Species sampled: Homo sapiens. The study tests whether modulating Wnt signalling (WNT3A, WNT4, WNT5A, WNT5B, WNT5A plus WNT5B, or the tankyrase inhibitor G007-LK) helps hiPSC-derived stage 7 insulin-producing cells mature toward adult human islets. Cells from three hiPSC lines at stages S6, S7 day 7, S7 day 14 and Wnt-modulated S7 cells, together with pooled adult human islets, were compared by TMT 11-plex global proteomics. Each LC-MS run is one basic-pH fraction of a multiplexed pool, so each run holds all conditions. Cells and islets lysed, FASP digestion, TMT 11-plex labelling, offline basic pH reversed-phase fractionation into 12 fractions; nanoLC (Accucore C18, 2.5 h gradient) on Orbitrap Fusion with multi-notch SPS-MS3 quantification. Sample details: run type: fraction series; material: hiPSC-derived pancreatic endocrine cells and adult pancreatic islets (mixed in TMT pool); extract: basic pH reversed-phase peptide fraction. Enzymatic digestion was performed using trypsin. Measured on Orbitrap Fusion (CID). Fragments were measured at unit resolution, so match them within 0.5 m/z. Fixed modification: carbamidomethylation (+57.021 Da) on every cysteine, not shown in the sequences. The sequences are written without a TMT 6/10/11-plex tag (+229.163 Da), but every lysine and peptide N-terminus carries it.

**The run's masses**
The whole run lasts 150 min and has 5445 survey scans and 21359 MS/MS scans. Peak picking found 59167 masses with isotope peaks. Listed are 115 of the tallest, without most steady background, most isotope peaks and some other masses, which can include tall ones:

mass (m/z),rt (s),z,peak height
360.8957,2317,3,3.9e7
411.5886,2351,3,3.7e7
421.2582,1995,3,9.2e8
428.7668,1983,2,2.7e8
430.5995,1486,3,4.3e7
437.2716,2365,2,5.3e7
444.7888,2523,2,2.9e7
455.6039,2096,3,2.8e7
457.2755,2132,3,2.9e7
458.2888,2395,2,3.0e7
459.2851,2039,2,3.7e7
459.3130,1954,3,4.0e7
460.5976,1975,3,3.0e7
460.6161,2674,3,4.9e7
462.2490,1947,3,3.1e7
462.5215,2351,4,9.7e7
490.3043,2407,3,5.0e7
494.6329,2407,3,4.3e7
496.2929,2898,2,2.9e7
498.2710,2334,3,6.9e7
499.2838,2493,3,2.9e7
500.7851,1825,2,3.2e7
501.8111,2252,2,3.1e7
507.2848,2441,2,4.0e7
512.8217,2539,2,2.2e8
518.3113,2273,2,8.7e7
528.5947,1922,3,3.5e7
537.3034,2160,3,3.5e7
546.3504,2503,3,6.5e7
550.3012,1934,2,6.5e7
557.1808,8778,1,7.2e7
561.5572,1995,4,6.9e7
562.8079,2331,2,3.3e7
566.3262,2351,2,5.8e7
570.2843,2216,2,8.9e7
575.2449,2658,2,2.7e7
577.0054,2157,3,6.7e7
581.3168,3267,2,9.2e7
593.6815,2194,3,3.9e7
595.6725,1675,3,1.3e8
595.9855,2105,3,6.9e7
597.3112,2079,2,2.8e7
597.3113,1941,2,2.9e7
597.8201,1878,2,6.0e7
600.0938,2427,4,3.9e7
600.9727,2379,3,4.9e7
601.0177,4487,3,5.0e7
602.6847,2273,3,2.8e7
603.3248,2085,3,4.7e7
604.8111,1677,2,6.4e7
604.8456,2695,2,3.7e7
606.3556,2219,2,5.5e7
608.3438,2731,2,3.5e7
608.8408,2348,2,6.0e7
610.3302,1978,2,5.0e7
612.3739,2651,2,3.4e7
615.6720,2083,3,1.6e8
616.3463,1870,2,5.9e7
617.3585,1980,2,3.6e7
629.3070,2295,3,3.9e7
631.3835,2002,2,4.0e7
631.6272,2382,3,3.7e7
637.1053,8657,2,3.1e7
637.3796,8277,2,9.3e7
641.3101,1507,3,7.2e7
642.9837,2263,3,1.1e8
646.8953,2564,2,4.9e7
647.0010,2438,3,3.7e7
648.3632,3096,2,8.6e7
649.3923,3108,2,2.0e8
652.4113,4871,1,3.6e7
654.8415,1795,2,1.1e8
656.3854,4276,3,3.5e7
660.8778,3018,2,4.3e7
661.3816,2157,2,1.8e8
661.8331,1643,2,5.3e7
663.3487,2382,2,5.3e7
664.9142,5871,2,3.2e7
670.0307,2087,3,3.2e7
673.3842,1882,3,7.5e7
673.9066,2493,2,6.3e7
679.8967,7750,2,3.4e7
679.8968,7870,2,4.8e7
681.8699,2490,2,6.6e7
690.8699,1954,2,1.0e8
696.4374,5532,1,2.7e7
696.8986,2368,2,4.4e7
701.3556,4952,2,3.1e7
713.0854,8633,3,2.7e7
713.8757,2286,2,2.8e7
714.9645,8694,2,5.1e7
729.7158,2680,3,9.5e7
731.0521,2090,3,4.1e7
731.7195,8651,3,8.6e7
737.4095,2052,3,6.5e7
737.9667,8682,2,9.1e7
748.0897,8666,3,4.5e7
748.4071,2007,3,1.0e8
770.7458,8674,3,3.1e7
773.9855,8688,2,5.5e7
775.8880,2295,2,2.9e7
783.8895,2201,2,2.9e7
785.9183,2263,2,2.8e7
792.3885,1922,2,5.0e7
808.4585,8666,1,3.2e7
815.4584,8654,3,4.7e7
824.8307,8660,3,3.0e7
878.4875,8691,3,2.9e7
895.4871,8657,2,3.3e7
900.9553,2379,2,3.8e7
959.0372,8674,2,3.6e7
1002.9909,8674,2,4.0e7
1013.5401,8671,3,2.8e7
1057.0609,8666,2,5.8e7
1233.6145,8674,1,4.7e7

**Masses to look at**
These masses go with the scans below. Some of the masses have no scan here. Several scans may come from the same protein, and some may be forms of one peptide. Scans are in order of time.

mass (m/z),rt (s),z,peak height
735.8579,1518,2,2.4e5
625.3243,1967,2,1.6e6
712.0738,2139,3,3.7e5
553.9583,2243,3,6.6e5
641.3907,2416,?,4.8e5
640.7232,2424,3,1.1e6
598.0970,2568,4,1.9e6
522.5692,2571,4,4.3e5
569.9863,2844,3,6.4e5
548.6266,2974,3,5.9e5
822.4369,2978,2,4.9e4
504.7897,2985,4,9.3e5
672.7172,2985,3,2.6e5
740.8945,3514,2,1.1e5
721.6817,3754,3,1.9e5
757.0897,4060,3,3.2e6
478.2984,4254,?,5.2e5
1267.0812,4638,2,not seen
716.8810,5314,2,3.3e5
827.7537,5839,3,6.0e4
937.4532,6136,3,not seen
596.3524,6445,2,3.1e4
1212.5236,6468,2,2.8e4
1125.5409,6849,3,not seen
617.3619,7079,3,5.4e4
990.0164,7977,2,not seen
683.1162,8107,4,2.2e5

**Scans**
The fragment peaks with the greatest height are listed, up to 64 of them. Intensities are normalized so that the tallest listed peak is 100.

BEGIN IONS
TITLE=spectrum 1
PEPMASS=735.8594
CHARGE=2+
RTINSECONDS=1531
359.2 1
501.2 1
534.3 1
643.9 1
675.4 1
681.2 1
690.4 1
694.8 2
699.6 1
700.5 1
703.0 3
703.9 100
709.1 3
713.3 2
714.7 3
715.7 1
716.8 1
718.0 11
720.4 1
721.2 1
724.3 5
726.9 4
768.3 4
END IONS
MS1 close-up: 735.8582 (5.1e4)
Shortlist:
#1 EAASDM(ox)SPYVR | good
Source protein: AP-3 complex subunit beta-2 (AP3B2, Q13367)
Identified fragments:
ion	m/z
parent-H2O++	726.9
y6	768.3

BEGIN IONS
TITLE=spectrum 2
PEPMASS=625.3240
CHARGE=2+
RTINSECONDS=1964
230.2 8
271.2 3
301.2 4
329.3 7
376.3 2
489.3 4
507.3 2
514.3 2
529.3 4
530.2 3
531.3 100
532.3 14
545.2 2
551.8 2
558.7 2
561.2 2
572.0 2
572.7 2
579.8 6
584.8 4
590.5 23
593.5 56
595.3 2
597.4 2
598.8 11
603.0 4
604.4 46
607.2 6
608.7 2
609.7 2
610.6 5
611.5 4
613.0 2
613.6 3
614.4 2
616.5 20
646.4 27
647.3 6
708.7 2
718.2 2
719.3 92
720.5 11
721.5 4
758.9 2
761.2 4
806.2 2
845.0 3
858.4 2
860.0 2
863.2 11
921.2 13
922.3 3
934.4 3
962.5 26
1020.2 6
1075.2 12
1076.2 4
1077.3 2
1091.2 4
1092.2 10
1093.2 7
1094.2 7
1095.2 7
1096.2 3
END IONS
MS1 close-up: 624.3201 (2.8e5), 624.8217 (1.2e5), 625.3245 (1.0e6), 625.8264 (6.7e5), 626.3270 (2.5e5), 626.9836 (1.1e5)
Shortlist:
#1 VCDDSGVIR | firm
Source protein: E3 SUMO-protein ligase ZNF451 (ZNF451, Q9Y4E5)
Identified fragments:
ion	m/z
y2-NH3	271.2
a1	301.2
b1	329.3
b2	489.3
y5-NH3	514.3
y5	531.3
y5 M+1	532.3
b3	604.4
parent-H2O++	616.5
y6	646.4
y6 M+1	647.3
b4	719.3
b4 M+1	720.5
y7	761.2
b6	863.2
y8	921.2
y8 M+1	922.3
b7	962.5

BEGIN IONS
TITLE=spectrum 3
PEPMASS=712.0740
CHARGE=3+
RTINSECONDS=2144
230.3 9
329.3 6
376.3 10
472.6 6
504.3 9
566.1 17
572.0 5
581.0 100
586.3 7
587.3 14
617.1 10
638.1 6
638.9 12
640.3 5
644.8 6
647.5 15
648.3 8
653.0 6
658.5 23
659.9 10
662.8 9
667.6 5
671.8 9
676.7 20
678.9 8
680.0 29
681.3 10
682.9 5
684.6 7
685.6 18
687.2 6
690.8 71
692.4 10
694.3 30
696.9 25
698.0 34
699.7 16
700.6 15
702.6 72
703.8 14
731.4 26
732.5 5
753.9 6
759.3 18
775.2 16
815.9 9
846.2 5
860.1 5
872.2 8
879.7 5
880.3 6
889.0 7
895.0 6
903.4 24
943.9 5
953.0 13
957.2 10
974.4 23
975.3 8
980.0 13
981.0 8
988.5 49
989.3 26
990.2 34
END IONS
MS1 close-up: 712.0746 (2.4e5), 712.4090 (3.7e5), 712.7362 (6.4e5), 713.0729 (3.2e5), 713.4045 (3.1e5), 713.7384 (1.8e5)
Shortlist:
#1 VSGNKTDQDNIQK | firm
Source protein: Rho GTPase-activating protein 5 (ARHGAP5, Q13017)
Identified fragments:
ion	m/z
b1	329.3
y1	376.3
y2	504.3
b7++	581.0
b4	587.3
b8++	644.8
b9++	702.6
y4	731.4
y4 M+1	732.5
b10++	759.3
b11++	815.9
y5	846.2
y11++	860.1
y12++	903.4
y6	974.4
y6 M+1	975.3

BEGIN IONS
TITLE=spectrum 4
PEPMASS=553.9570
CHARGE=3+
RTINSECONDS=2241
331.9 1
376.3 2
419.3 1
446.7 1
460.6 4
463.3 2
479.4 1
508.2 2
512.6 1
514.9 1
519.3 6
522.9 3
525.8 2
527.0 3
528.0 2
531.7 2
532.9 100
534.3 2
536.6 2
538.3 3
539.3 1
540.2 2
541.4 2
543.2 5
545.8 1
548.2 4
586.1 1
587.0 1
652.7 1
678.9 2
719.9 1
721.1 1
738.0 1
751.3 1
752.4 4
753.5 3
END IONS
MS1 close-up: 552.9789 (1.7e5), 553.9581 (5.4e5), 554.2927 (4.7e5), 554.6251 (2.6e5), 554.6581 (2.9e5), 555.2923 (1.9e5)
Shortlist:
#1 RFEQEMM(ox)SK | fair
#2 RFEQEM(ox)MSK | speculative
These differ only in where the modification sits.
Source protein: STE20-like serine/threonine-protein kinase (SLK, Q9H2G2)
Identified fragments (first sequence):
ion	m/z
y2	463.3
b6++	525.8

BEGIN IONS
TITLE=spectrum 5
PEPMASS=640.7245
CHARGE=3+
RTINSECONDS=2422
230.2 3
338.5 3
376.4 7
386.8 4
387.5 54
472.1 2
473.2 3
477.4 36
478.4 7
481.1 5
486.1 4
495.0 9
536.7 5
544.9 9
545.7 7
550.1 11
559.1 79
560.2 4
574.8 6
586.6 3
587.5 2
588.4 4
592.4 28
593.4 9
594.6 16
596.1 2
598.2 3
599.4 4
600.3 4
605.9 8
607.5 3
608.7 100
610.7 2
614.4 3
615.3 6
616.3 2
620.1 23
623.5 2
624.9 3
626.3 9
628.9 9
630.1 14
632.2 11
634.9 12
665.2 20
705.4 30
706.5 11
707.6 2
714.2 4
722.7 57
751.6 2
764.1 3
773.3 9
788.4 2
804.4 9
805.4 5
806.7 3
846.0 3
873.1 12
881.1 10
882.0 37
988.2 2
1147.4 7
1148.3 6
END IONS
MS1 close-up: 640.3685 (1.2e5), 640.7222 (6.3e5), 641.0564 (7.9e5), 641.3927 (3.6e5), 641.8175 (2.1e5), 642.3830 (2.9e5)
Shortlist:
#1 KADGGTQVIDTK | good
Source protein: Dihydrolipoyl dehydrogenase, mitochondrial (DLD, P09622)
Identified fragments:
ion	m/z
y1	376.4
b3++	387.5
y2	477.4
y2 M+1	478.4
b6++	495.0
b7++	559.1
y3	592.4
y3 M+1	593.4
b8++	608.7
y10++	632.2
parent-H2O+++	634.9
b9++	665.2
y4	705.4
y4 M+1	706.5
b10++	722.7
b11++ or b3	773.3
y5	804.4
y5 M+1	805.4

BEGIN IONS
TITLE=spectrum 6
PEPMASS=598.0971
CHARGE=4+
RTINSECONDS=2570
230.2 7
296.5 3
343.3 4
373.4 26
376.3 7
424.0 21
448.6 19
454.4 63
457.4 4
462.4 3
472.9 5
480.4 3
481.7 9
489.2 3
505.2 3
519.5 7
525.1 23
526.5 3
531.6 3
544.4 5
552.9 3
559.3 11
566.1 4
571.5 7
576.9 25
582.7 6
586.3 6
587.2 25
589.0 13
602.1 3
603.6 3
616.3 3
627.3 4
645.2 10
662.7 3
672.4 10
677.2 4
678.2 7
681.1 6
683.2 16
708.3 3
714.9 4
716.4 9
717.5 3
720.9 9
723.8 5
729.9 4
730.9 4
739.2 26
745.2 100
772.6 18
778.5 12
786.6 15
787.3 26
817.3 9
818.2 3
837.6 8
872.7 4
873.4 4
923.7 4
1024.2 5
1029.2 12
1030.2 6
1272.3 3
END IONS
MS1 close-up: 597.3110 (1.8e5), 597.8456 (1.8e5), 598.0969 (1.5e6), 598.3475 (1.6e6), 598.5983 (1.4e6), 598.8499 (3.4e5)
Shortlist:
#1 INSTATPDQDRDKIK | firm
Source protein: STE20-like serine/threonine-protein kinase (SLK, Q9H2G2)
Identified fragments:
ion	m/z
b1	343.3
y1	376.3
y3++	424.0
y7+++	454.4
y4++	481.7
y2	489.2
y9+++	525.1
y5++	559.3
b4-H2O	627.3
b4	645.2
y7++	681.1
y14+++	683.2
b11++	714.9
b5	716.4
b5 M+1	717.5
b12++	772.6
y9++	787.3
b6	817.3
b6 M+1	818.2
y10++	837.6
y14++	1024.2
b8	1029.2
b8 M+1	1030.2
b10	1272.3

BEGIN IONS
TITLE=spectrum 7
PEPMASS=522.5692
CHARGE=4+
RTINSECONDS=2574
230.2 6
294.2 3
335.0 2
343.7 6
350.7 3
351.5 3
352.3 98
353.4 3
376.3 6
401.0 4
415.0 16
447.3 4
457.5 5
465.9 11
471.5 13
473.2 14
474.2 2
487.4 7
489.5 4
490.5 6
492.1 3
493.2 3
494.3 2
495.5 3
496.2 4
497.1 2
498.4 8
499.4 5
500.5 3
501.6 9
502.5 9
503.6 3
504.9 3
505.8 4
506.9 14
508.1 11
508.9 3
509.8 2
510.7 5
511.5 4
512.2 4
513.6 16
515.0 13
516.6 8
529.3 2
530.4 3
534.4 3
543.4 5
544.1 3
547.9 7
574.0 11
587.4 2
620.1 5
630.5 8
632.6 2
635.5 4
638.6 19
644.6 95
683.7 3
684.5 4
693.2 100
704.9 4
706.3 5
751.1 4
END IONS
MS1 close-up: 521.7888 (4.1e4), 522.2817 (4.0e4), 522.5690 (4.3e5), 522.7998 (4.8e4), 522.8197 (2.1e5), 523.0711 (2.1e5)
Shortlist:
#1 KLQLSGPSDGNKR | firm
Source protein: Protein FAM171A2 (FAM171A2, A8MVW0)
Identified fragments:
ion	m/z
y4++	352.3
b3++	415.0
b4++	471.5
b5++	515.0
y9++	574.0
b1	587.4
y10++	630.5
b12+++	638.6
b9++	693.2

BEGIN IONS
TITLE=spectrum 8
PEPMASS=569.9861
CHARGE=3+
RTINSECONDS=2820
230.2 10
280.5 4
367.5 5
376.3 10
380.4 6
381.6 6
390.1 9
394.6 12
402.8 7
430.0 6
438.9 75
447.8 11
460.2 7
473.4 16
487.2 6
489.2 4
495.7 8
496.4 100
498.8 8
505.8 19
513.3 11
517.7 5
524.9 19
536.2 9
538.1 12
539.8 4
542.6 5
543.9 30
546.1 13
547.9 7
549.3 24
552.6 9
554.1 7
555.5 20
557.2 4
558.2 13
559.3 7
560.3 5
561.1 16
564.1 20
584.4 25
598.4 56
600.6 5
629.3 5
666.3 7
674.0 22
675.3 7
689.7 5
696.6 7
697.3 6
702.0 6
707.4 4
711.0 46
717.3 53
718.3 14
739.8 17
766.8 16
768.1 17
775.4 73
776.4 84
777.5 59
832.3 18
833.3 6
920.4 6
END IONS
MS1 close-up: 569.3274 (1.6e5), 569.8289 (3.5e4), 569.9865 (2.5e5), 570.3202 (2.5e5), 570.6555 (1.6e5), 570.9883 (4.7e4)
Shortlist:
#1 KSSDDGFPQIR | firm
Source protein: Sialate O-acetylesterase (SIAE, Q9HAT2)
Identified fragments:
ion	m/z
b4++	438.9
b5++	496.4
y4	513.3
y9++	517.7
b6++	524.9
y10++	561.1
parent-H2O+++	564.1
b7++	598.4
b9++	711.0
y6	717.3
y6 M+1	718.3
y7	832.3
y7 M+1	833.3

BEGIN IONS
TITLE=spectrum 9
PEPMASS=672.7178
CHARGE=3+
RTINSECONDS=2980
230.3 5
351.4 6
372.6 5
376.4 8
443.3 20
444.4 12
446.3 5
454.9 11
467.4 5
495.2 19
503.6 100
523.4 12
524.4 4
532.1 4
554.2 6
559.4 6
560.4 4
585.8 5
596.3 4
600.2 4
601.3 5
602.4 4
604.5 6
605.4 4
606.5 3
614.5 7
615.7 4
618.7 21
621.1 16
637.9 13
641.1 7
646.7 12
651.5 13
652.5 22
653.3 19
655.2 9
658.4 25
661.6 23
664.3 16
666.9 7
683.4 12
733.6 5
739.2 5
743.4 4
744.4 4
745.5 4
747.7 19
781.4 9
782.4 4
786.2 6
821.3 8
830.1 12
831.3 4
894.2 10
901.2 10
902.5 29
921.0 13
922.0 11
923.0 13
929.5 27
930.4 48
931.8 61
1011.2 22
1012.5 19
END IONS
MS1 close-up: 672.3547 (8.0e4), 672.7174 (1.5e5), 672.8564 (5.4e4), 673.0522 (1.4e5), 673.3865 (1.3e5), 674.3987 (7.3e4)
Shortlist:
#1 KRFDTEEEFK | firm
Source protein: Arginine--tRNA ligase, cytoplasmic (RARS1, P54136)
Identified fragments:
ion	m/z
y1	376.4
b4++	503.6
y2	523.4
y2 M+1	524.4
a1	559.4
b6++	618.7
y3	652.5
b2	743.4
b8++	747.7
y4	781.4
y4 M+1	782.4

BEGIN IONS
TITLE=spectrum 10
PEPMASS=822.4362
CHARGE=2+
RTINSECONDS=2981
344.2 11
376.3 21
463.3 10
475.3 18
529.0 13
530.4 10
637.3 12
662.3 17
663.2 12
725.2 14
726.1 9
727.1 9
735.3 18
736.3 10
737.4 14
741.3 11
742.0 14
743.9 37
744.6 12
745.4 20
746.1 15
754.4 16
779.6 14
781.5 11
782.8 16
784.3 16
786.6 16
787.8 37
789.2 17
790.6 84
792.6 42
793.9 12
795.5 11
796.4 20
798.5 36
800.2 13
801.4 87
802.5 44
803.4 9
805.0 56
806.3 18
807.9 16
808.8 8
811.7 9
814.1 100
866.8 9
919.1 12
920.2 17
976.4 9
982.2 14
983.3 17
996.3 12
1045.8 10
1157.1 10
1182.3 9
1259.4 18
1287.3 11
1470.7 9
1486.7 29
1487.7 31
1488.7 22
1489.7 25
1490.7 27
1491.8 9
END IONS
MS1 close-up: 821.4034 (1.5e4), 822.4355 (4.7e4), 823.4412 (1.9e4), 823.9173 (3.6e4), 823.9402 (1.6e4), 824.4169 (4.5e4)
Shortlist:
#1 RFEQEMMSK | good
Source protein: STE20-like serine/threonine-protein kinase (SLK, Q9H2G2)
Identified fragments:
ion	m/z
y1	376.3
y2	463.3
b3	662.3
y4	725.2
y4 M+1	726.1
b4	790.6

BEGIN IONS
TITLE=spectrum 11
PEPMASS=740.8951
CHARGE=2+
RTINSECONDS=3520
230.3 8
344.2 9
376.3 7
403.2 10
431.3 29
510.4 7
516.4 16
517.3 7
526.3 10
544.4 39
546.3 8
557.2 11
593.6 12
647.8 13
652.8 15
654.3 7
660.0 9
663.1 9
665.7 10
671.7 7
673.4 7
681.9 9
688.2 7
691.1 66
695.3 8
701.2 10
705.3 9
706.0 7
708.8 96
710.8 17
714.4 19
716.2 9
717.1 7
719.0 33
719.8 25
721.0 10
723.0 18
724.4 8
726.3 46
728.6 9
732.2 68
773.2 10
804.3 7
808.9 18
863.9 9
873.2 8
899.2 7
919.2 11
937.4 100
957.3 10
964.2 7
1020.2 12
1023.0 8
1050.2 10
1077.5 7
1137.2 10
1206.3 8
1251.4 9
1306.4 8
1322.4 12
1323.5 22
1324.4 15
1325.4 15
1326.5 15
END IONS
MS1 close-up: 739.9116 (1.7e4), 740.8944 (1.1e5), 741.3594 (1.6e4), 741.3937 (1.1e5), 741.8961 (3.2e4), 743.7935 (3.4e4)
Shortlist:
#1 NSIPYCIATGR | firm
Source protein: WD repeat-containing protein 19 (WDR19, Q8NEZ3)
Identified fragments:
ion	m/z
b1	344.2
a2	403.2
b2	431.3
a3	516.4
b3-H2O	526.3
b3	544.4
parent-H2O++	732.2
b5	804.3
y8	937.4
b7	1077.5

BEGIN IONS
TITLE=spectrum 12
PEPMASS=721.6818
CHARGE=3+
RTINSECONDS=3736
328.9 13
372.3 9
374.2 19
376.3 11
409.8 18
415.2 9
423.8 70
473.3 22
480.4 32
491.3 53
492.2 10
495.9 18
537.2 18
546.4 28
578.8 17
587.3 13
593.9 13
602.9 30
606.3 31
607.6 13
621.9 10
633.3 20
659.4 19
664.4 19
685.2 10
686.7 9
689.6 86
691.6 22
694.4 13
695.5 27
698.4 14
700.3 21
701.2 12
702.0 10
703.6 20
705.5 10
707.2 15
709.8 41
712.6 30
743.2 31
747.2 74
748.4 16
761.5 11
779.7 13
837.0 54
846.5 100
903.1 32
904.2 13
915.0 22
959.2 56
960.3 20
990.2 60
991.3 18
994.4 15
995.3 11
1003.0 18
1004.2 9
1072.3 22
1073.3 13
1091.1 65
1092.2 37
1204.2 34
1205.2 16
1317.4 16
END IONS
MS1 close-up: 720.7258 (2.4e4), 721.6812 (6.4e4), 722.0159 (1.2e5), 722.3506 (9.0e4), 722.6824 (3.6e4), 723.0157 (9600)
Shortlist:
#1 GSVCNVLLTSCHDGVCR | firm
Source protein: DmX-like protein 2 (DMXL2, Q8TDJ6)
Identified fragments:
ion	m/z
b2 or b5++	374.2
y4	491.3
y4 M+1	492.2
y8++	495.9
b8++ or y9-H2O++	537.2
y9++	546.4
b9++	587.3
y10++	602.9
y5	606.3
b10-H2O++	621.9
b4	633.3
y11++	659.4
y6	743.2
b5	747.2
b5 M+1	748.4
b12++	779.7
b13++	837.0
y7	903.1
y7 M+1	904.2
b15++	915.0
b7	959.2
b7 M+1	960.3
y8	990.2
y8 M+1	991.3
b8	1072.3
b8 M+1	1073.3
y9	1091.1
y9 M+1	1092.2
y10	1204.2
y10 M+1	1205.2
y11	1317.4

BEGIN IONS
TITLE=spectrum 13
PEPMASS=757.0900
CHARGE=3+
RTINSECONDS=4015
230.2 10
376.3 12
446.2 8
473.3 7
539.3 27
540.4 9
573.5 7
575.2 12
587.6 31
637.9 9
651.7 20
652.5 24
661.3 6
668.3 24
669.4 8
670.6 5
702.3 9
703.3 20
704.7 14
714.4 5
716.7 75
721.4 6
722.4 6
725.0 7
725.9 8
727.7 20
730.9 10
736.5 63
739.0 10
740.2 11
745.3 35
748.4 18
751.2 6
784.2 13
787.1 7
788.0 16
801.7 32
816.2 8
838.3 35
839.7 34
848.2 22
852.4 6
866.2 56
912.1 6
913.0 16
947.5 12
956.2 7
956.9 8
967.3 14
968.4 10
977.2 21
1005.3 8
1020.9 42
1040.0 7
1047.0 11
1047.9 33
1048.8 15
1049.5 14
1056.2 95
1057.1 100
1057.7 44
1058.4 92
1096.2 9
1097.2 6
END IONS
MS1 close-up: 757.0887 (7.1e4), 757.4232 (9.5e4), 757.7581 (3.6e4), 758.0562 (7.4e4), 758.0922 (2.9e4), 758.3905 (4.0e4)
Shortlist:
#1 SEEQLKEEGIEYK | firm
Source protein: Dihydrolipoyl dehydrogenase, mitochondrial (DLD, P09622)
Identified fragments:
ion	m/z
y1	376.3
b2	446.2
y2	539.3
y2 M+1	540.4
b3	575.2
b6++	587.6
b7++ or y12+++	651.7
y3	668.3
y3 M+1	669.4
b4	703.3
b8++	716.7
y8++	727.7
b9++	745.3
parent-H2O+++	751.2
y9++	784.2
b10++	801.7
b5	816.2
y5	838.3
y10++	848.2
b11++	866.2
y11++	913.0
b12++	947.5
y6	967.3
y6 M+1	968.4
y12++	977.2

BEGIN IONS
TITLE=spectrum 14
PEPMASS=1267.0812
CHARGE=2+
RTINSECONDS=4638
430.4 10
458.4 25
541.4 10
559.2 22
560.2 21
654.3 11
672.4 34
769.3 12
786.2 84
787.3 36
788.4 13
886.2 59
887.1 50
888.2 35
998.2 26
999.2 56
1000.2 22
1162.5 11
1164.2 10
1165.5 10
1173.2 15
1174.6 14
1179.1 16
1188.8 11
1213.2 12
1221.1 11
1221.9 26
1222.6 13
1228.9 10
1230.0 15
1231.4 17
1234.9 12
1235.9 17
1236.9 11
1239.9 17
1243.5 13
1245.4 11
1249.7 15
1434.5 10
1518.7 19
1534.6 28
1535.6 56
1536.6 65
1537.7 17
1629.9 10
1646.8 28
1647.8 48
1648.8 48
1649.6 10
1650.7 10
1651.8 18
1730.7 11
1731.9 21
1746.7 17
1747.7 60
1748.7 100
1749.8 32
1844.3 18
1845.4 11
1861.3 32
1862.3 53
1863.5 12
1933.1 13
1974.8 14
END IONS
Shortlist:
#1 EVTINPDTTCGN(deam)DWVCEHR | fair
#2 EVTINPDTTCGNDWVCEHR via the M+1 peak | speculative
The extra dalton could be deamidation or an isotope peak.
Source protein: Pancreatic alpha-amylase (AMY2A, P04746) (or a close relative)
Identified fragments (first sequence):
ion	m/z
a2	430.4
b2	458.4
b3-H2O	541.4
b3	559.2
b4-H2O	654.3
b4	672.4
b5-NH3	769.3
b5	786.2
b5 M+1	787.3
y6	886.2
y9	1173.2
y11	1434.5
y12	1535.6
y12 M+1	1536.6
b13	1647.8
b13 M+1	1648.8
y14	1747.7
y15	1861.3
b15	1933.1
y16	1974.8

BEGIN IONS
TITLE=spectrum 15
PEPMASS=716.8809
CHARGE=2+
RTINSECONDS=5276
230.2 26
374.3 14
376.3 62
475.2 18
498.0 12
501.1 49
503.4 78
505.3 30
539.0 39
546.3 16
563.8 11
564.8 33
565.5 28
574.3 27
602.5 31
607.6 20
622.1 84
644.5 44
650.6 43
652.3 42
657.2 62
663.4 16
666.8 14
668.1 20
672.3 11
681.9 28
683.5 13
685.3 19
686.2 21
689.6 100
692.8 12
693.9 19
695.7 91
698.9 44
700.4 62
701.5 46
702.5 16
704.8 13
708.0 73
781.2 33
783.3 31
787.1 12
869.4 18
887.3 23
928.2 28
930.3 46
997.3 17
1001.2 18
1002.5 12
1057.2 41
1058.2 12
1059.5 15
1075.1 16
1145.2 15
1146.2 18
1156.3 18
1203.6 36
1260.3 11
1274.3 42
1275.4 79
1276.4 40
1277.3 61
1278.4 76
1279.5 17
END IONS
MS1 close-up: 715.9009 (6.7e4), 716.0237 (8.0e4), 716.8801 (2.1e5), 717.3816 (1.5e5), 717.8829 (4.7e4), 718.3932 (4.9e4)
Shortlist:
#1 GSEFMFEK | firm
Source protein: RRP12-like protein (RRP12, Q5JTH9)
Identified fragments:
ion	m/z
b2	374.3
y1	376.3
a3	475.2
b3	503.4
y2	505.3
y3	652.3
parent-H2O++	708.0
b5	781.2
y4	783.3
b6	928.2
y5	930.3
y6	1059.5

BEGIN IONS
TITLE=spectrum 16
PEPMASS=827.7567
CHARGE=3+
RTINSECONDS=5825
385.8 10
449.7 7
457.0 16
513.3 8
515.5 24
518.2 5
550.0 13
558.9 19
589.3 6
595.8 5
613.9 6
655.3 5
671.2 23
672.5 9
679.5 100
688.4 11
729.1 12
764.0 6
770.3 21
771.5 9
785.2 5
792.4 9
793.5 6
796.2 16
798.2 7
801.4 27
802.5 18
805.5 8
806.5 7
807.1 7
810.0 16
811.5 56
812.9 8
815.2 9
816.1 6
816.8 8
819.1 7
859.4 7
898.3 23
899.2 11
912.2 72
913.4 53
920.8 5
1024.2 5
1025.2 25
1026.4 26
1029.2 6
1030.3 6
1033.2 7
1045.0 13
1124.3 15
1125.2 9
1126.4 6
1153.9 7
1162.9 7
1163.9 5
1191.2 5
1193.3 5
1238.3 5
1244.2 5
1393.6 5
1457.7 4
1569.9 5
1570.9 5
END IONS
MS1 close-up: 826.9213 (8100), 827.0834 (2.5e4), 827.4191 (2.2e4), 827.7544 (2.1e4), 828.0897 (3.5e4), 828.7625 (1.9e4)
Shortlist:
#1 NPTEVQMSQLVLPCHTNQR | firm
Source protein: Acyl-coenzyme A thioesterase 11 (ACOT11, Q8WXI4)
Identified fragments:
ion	m/z
b5++	385.8
y7++	457.0
y8++	513.3
y4	518.2
y5	655.3
b4	671.2
b10++	679.5
b11++	729.1
b5	770.3
b5 M+1	771.5
b12++	785.2
y13++	792.4
y6-NH3	798.2
y6	815.2
b6	898.3
b6 M+1	899.2
y7	912.2
y8	1025.2
b7	1029.2
b16++	1033.2
y9	1124.3
y9 M+1	1125.2
b18++	1153.9
b9	1244.2

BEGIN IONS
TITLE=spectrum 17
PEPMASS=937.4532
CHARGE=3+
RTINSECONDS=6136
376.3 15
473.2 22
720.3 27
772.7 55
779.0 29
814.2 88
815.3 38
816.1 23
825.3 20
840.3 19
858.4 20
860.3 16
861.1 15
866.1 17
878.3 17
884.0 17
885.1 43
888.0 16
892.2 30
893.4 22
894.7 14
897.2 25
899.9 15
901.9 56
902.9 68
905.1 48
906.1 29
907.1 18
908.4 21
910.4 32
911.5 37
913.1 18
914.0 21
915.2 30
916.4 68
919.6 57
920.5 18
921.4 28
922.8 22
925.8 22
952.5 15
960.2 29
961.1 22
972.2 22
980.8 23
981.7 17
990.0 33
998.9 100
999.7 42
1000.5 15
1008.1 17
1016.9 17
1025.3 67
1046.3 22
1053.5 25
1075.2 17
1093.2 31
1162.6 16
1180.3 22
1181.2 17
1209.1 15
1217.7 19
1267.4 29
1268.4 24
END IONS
Shortlist:
#1 TQTEYQLSSPDQQNFPDLEGQR | good
Source protein: Neuron-specific vesicular protein calcyon (CALY, Q9NYX4)
Identified fragments:
ion	m/z
y13++	772.7
y7	814.2
y7 M+1	815.3
y16++ or b14-H2O++	916.4
b15-H2O++	990.0
b15++	998.9
y9	1075.2
b7	1093.2
b8	1180.3
b8 M+1	1181.2
b9	1267.4
b9 M+1	1268.4

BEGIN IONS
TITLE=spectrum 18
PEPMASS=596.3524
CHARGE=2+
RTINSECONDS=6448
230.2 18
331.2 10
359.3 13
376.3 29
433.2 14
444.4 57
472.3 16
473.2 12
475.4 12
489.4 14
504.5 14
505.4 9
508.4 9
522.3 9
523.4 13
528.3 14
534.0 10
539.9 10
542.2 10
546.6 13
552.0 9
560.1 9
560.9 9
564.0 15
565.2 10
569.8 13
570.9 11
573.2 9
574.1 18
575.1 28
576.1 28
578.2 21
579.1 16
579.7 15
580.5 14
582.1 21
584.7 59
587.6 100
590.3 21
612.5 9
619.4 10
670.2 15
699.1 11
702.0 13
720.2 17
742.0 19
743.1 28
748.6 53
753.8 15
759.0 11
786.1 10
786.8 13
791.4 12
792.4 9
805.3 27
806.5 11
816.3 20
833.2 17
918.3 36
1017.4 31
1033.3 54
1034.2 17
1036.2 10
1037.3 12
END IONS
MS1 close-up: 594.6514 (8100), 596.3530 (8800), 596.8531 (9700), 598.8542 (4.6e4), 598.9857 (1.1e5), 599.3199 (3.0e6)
Shortlist:
#1 ELFEGIVR | firm
Source protein: GTP-binding protein GEM (GEM, P55040)
Identified fragments:
ion	m/z
a1	331.2
y4	444.4
b2	472.3
y5	573.2
parent-H2O++	587.6
b3	619.4
y6	720.2
b4	748.6
b5	805.3
b5 M+1	806.5
y7	833.2
b6	918.3
b7	1017.4

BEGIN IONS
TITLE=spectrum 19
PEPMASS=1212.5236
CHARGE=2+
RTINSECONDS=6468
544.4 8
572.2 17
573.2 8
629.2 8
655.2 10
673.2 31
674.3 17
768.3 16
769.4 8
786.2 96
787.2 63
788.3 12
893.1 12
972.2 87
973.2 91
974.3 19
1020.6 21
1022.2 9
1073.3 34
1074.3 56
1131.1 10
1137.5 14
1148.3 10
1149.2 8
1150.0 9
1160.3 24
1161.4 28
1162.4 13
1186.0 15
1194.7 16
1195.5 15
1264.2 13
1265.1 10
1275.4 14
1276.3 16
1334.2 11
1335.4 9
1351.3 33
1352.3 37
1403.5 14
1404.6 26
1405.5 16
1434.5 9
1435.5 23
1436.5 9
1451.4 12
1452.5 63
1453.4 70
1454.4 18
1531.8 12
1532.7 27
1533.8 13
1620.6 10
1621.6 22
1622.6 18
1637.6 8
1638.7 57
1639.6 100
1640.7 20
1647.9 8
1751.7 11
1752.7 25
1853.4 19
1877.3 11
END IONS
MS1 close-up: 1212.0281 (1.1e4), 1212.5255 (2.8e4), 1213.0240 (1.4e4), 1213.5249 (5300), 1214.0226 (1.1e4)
Shortlist:
#1 DNLTLWTSDQQDDDGGEGNN(deam) | tentative
#2 DNLTLWTSDQ(deam)QDDDGGEGNN | speculative
#3 DNLTLWTSDQQDDDGGEGN(deam)N | speculative
#4 DNLTLWTSDQQ(deam)DDDGGEGNN | speculative
These differ only in where the modification sits.
Source protein: 14-3-3 protein gamma (YWHAG, P61981)
Identified fragments (first sequence):
ion	m/z
b3	572.2
b3 M+1	573.2
b4-H2O	655.2
b4	673.2
b4 M+1	674.3
b5-H2O	768.3
b5	786.2
b5 M+1	787.2
y9	893.1
b6	972.2
b7	1073.3
y11-H2O	1131.1
b8	1160.3
y12	1264.2
y12 M+1	1265.1
b9	1275.4
y13-NH3	1334.2
y13	1351.3
b10	1403.5
y14	1452.5
y14 M+1	1453.4
b11	1531.8
y15	1638.7

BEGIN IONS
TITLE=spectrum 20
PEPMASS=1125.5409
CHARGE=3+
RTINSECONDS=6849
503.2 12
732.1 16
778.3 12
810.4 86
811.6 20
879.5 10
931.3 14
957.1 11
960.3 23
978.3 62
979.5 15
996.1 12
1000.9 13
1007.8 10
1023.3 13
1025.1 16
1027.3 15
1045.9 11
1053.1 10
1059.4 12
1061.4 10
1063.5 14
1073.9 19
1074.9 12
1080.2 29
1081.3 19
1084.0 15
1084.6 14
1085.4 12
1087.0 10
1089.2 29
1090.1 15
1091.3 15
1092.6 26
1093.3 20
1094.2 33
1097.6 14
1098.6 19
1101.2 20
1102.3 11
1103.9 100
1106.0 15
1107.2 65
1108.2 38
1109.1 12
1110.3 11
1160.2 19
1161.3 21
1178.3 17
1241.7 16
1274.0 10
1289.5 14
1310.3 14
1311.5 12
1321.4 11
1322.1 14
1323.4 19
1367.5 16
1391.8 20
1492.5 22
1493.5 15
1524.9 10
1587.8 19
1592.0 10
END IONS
Shortlist:
#1 SAMSTATVTVNVEDQDEGPECNPPIQTVR | good
Source protein: Desmocollin-2 (DSC2, Q02487)
Identified fragments:
ion	m/z
y4	503.2
b6	778.3
y7	810.4
b7	879.5
b8-H2O	960.3
b8	978.3
b8 M+1	979.5
b9-H2O	1061.4
b22-H2O++	1274.0
y12	1367.5
b12	1391.8

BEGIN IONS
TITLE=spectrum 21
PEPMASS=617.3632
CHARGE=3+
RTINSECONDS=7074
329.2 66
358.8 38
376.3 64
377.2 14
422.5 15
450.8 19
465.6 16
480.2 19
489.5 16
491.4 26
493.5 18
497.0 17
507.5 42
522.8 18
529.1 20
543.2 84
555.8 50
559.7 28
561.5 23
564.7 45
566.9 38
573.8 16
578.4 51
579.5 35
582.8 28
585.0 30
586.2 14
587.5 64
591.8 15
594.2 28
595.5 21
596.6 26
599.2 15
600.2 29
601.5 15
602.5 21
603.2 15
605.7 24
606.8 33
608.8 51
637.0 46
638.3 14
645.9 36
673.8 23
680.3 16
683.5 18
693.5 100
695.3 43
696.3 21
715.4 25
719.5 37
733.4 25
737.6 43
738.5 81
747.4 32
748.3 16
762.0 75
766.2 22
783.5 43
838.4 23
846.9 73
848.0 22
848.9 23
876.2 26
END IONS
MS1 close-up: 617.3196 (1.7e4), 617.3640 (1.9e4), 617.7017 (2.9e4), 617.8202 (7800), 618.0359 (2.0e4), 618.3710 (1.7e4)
Shortlist:
#1 FRNPVGIAAGFDK | firm
Source protein: Dihydroorotate dehydrogenase (quinone), mitochondrial (DHODH, Q02127)
Identified fragments:
ion	m/z
y1	376.3
b5++	422.5
b6++	450.8
y2	491.4
b7++	507.5
b8++	543.2
b9++	578.4
y10++	602.5
b10++	606.8
y3	638.3
b11++	680.3
y4	695.3
y4 M+1	696.3
y12++	737.6

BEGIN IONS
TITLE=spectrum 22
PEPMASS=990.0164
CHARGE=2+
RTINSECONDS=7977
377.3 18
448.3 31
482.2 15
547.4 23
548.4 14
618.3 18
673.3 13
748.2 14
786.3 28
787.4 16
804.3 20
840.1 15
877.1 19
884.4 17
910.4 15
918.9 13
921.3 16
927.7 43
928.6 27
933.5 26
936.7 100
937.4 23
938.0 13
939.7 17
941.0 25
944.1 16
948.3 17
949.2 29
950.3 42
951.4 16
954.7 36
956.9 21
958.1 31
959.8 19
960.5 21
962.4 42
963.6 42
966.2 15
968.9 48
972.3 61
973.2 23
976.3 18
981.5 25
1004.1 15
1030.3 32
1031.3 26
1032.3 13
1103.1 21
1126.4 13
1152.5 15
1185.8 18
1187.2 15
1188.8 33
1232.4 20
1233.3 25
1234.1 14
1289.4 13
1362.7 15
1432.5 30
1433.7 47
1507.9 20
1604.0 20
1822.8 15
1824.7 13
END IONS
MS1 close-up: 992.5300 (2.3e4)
Shortlist:
#1 FAVAESDCNLAVALNR | good
Source protein: RNA polymerase II-associated protein 3 (RPAP3, Q9H6T3)
Identified fragments:
ion	m/z
b1	377.3
b2	448.3
b3	547.4
b4	618.3
a7	921.3
b7	949.2
y9	1030.3
y9 M+1	1031.3
y11	1232.4
y13	1432.5

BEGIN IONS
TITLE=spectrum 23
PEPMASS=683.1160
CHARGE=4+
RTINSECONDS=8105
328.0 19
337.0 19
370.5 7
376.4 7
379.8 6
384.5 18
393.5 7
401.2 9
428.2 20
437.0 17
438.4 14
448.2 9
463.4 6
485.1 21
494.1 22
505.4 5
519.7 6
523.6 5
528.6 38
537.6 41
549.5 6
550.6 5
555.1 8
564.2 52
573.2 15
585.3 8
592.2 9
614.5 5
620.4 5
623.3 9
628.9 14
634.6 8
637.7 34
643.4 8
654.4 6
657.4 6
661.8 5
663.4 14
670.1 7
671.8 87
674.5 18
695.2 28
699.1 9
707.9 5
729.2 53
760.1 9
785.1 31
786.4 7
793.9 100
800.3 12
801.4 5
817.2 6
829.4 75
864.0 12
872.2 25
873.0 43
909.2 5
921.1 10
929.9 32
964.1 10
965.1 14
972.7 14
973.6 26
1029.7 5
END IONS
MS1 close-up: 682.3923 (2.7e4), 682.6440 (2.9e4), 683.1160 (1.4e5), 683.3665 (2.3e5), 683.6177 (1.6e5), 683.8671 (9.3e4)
Shortlist:
#1 AHFSISNSAEDPFIAIHAESK | firm
Source protein: Pancreatic alpha-amylase (AMY2A, P04746) (or a close relative)
Identified fragments:
ion	m/z
b4++	337.0
y1	376.4
b6++	437.0
b2	438.4
y2	463.4
b7++	494.1
b8++	537.6
y8++	549.5
b3	585.3
y3	592.2
b10++	637.7
b4-H2O	654.4
y4	663.4
y10++	671.8
b11++	695.2
y11++	729.2
y12++	793.9
y5	800.3
y5 M+1	801.4
b13++	817.2
y13++	829.4
b15++	909.2
y15++	929.9
y17++	1029.7

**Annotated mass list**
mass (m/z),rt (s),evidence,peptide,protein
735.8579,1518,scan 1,EAASDM(ox)SPYVR,AP3B2
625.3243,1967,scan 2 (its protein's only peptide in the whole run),VCDDSGVIR,ZNF451 (rests on one peptide)
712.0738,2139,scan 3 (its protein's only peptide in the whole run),VSGNKTDQDNIQK,ARHGAP5 (rests on one peptide)
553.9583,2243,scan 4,RFEQEMM(ox)SK (site uncertain),SLK
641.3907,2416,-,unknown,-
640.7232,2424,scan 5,KADGGTQVIDTK,DLD
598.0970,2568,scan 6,INSTATPDQDRDKIK,SLK
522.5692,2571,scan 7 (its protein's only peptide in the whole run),KLQLSGPSDGNKR,FAM171A2 (rests on one peptide)
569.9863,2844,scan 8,KSSDDGFPQIR,SIAE
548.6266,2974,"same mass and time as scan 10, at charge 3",RFEQEMMSK,SLK
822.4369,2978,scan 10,RFEQEMMSK,SLK
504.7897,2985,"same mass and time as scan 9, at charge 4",KRFDTEEEFK,RARS1
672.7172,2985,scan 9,KRFDTEEEFK,RARS1
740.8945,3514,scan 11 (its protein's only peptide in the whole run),NSIPYCIATGR,WDR19 (rests on one peptide)
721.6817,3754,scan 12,GSVCNVLLTSCHDGVCR,DMXL2
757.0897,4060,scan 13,SEEQLKEEGIEYK,DLD
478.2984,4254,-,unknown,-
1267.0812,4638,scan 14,EVTINPDTTCGN(deam)DWVCEHR (uncertain),AMY2A (or a close relative)
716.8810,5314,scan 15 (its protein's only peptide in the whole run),GSEFMFEK,RRP12 (rests on one peptide)
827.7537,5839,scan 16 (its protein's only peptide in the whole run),NPTEVQMSQLVLPCHTNQR,ACOT11 (rests on one peptide)
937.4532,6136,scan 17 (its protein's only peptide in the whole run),TQTEYQLSSPDQQNFPDLEGQR,CALY (rests on one peptide)
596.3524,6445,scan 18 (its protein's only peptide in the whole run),ELFEGIVR,GEM (rests on one peptide)
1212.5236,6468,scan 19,DNLTLWTSDQQDDDGGEGNN(deam) (site uncertain),YWHAG
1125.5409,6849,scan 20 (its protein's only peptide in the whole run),SAMSTATVTVNVEDQDEGPECNPPIQTVR,DSC2 (rests on one peptide)
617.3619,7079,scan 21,FRNPVGIAAGFDK,DHODH
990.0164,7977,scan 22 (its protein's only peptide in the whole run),FAVAESDCNLAVALNR,RPAP3 (rests on one peptide)
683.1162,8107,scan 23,AHFSISNSAEDPFIAIHAESK,AMY2A (or a close relative)

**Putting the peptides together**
- Scans 4, 6 and 10: 2 peptides of STE20-like serine/threonine-protein kinase (SLK, Q9H2G2). These scans cover residues 862-870 and 1092-1106 of its 1235 residues.
- Scans 5 and 13: 2 peptides of Dihydrolipoyl dehydrogenase, mitochondrial (DLD, P09622). These scans cover residues 166-177 and 405-417 of its 509 residues.
- Scans 14 and 23: 2 peptides of Pancreatic alpha-amylase (AMY2A, P04746). These scans cover residues 384-402 and 490-510 of its 511 residues. Each could also come from a close relative.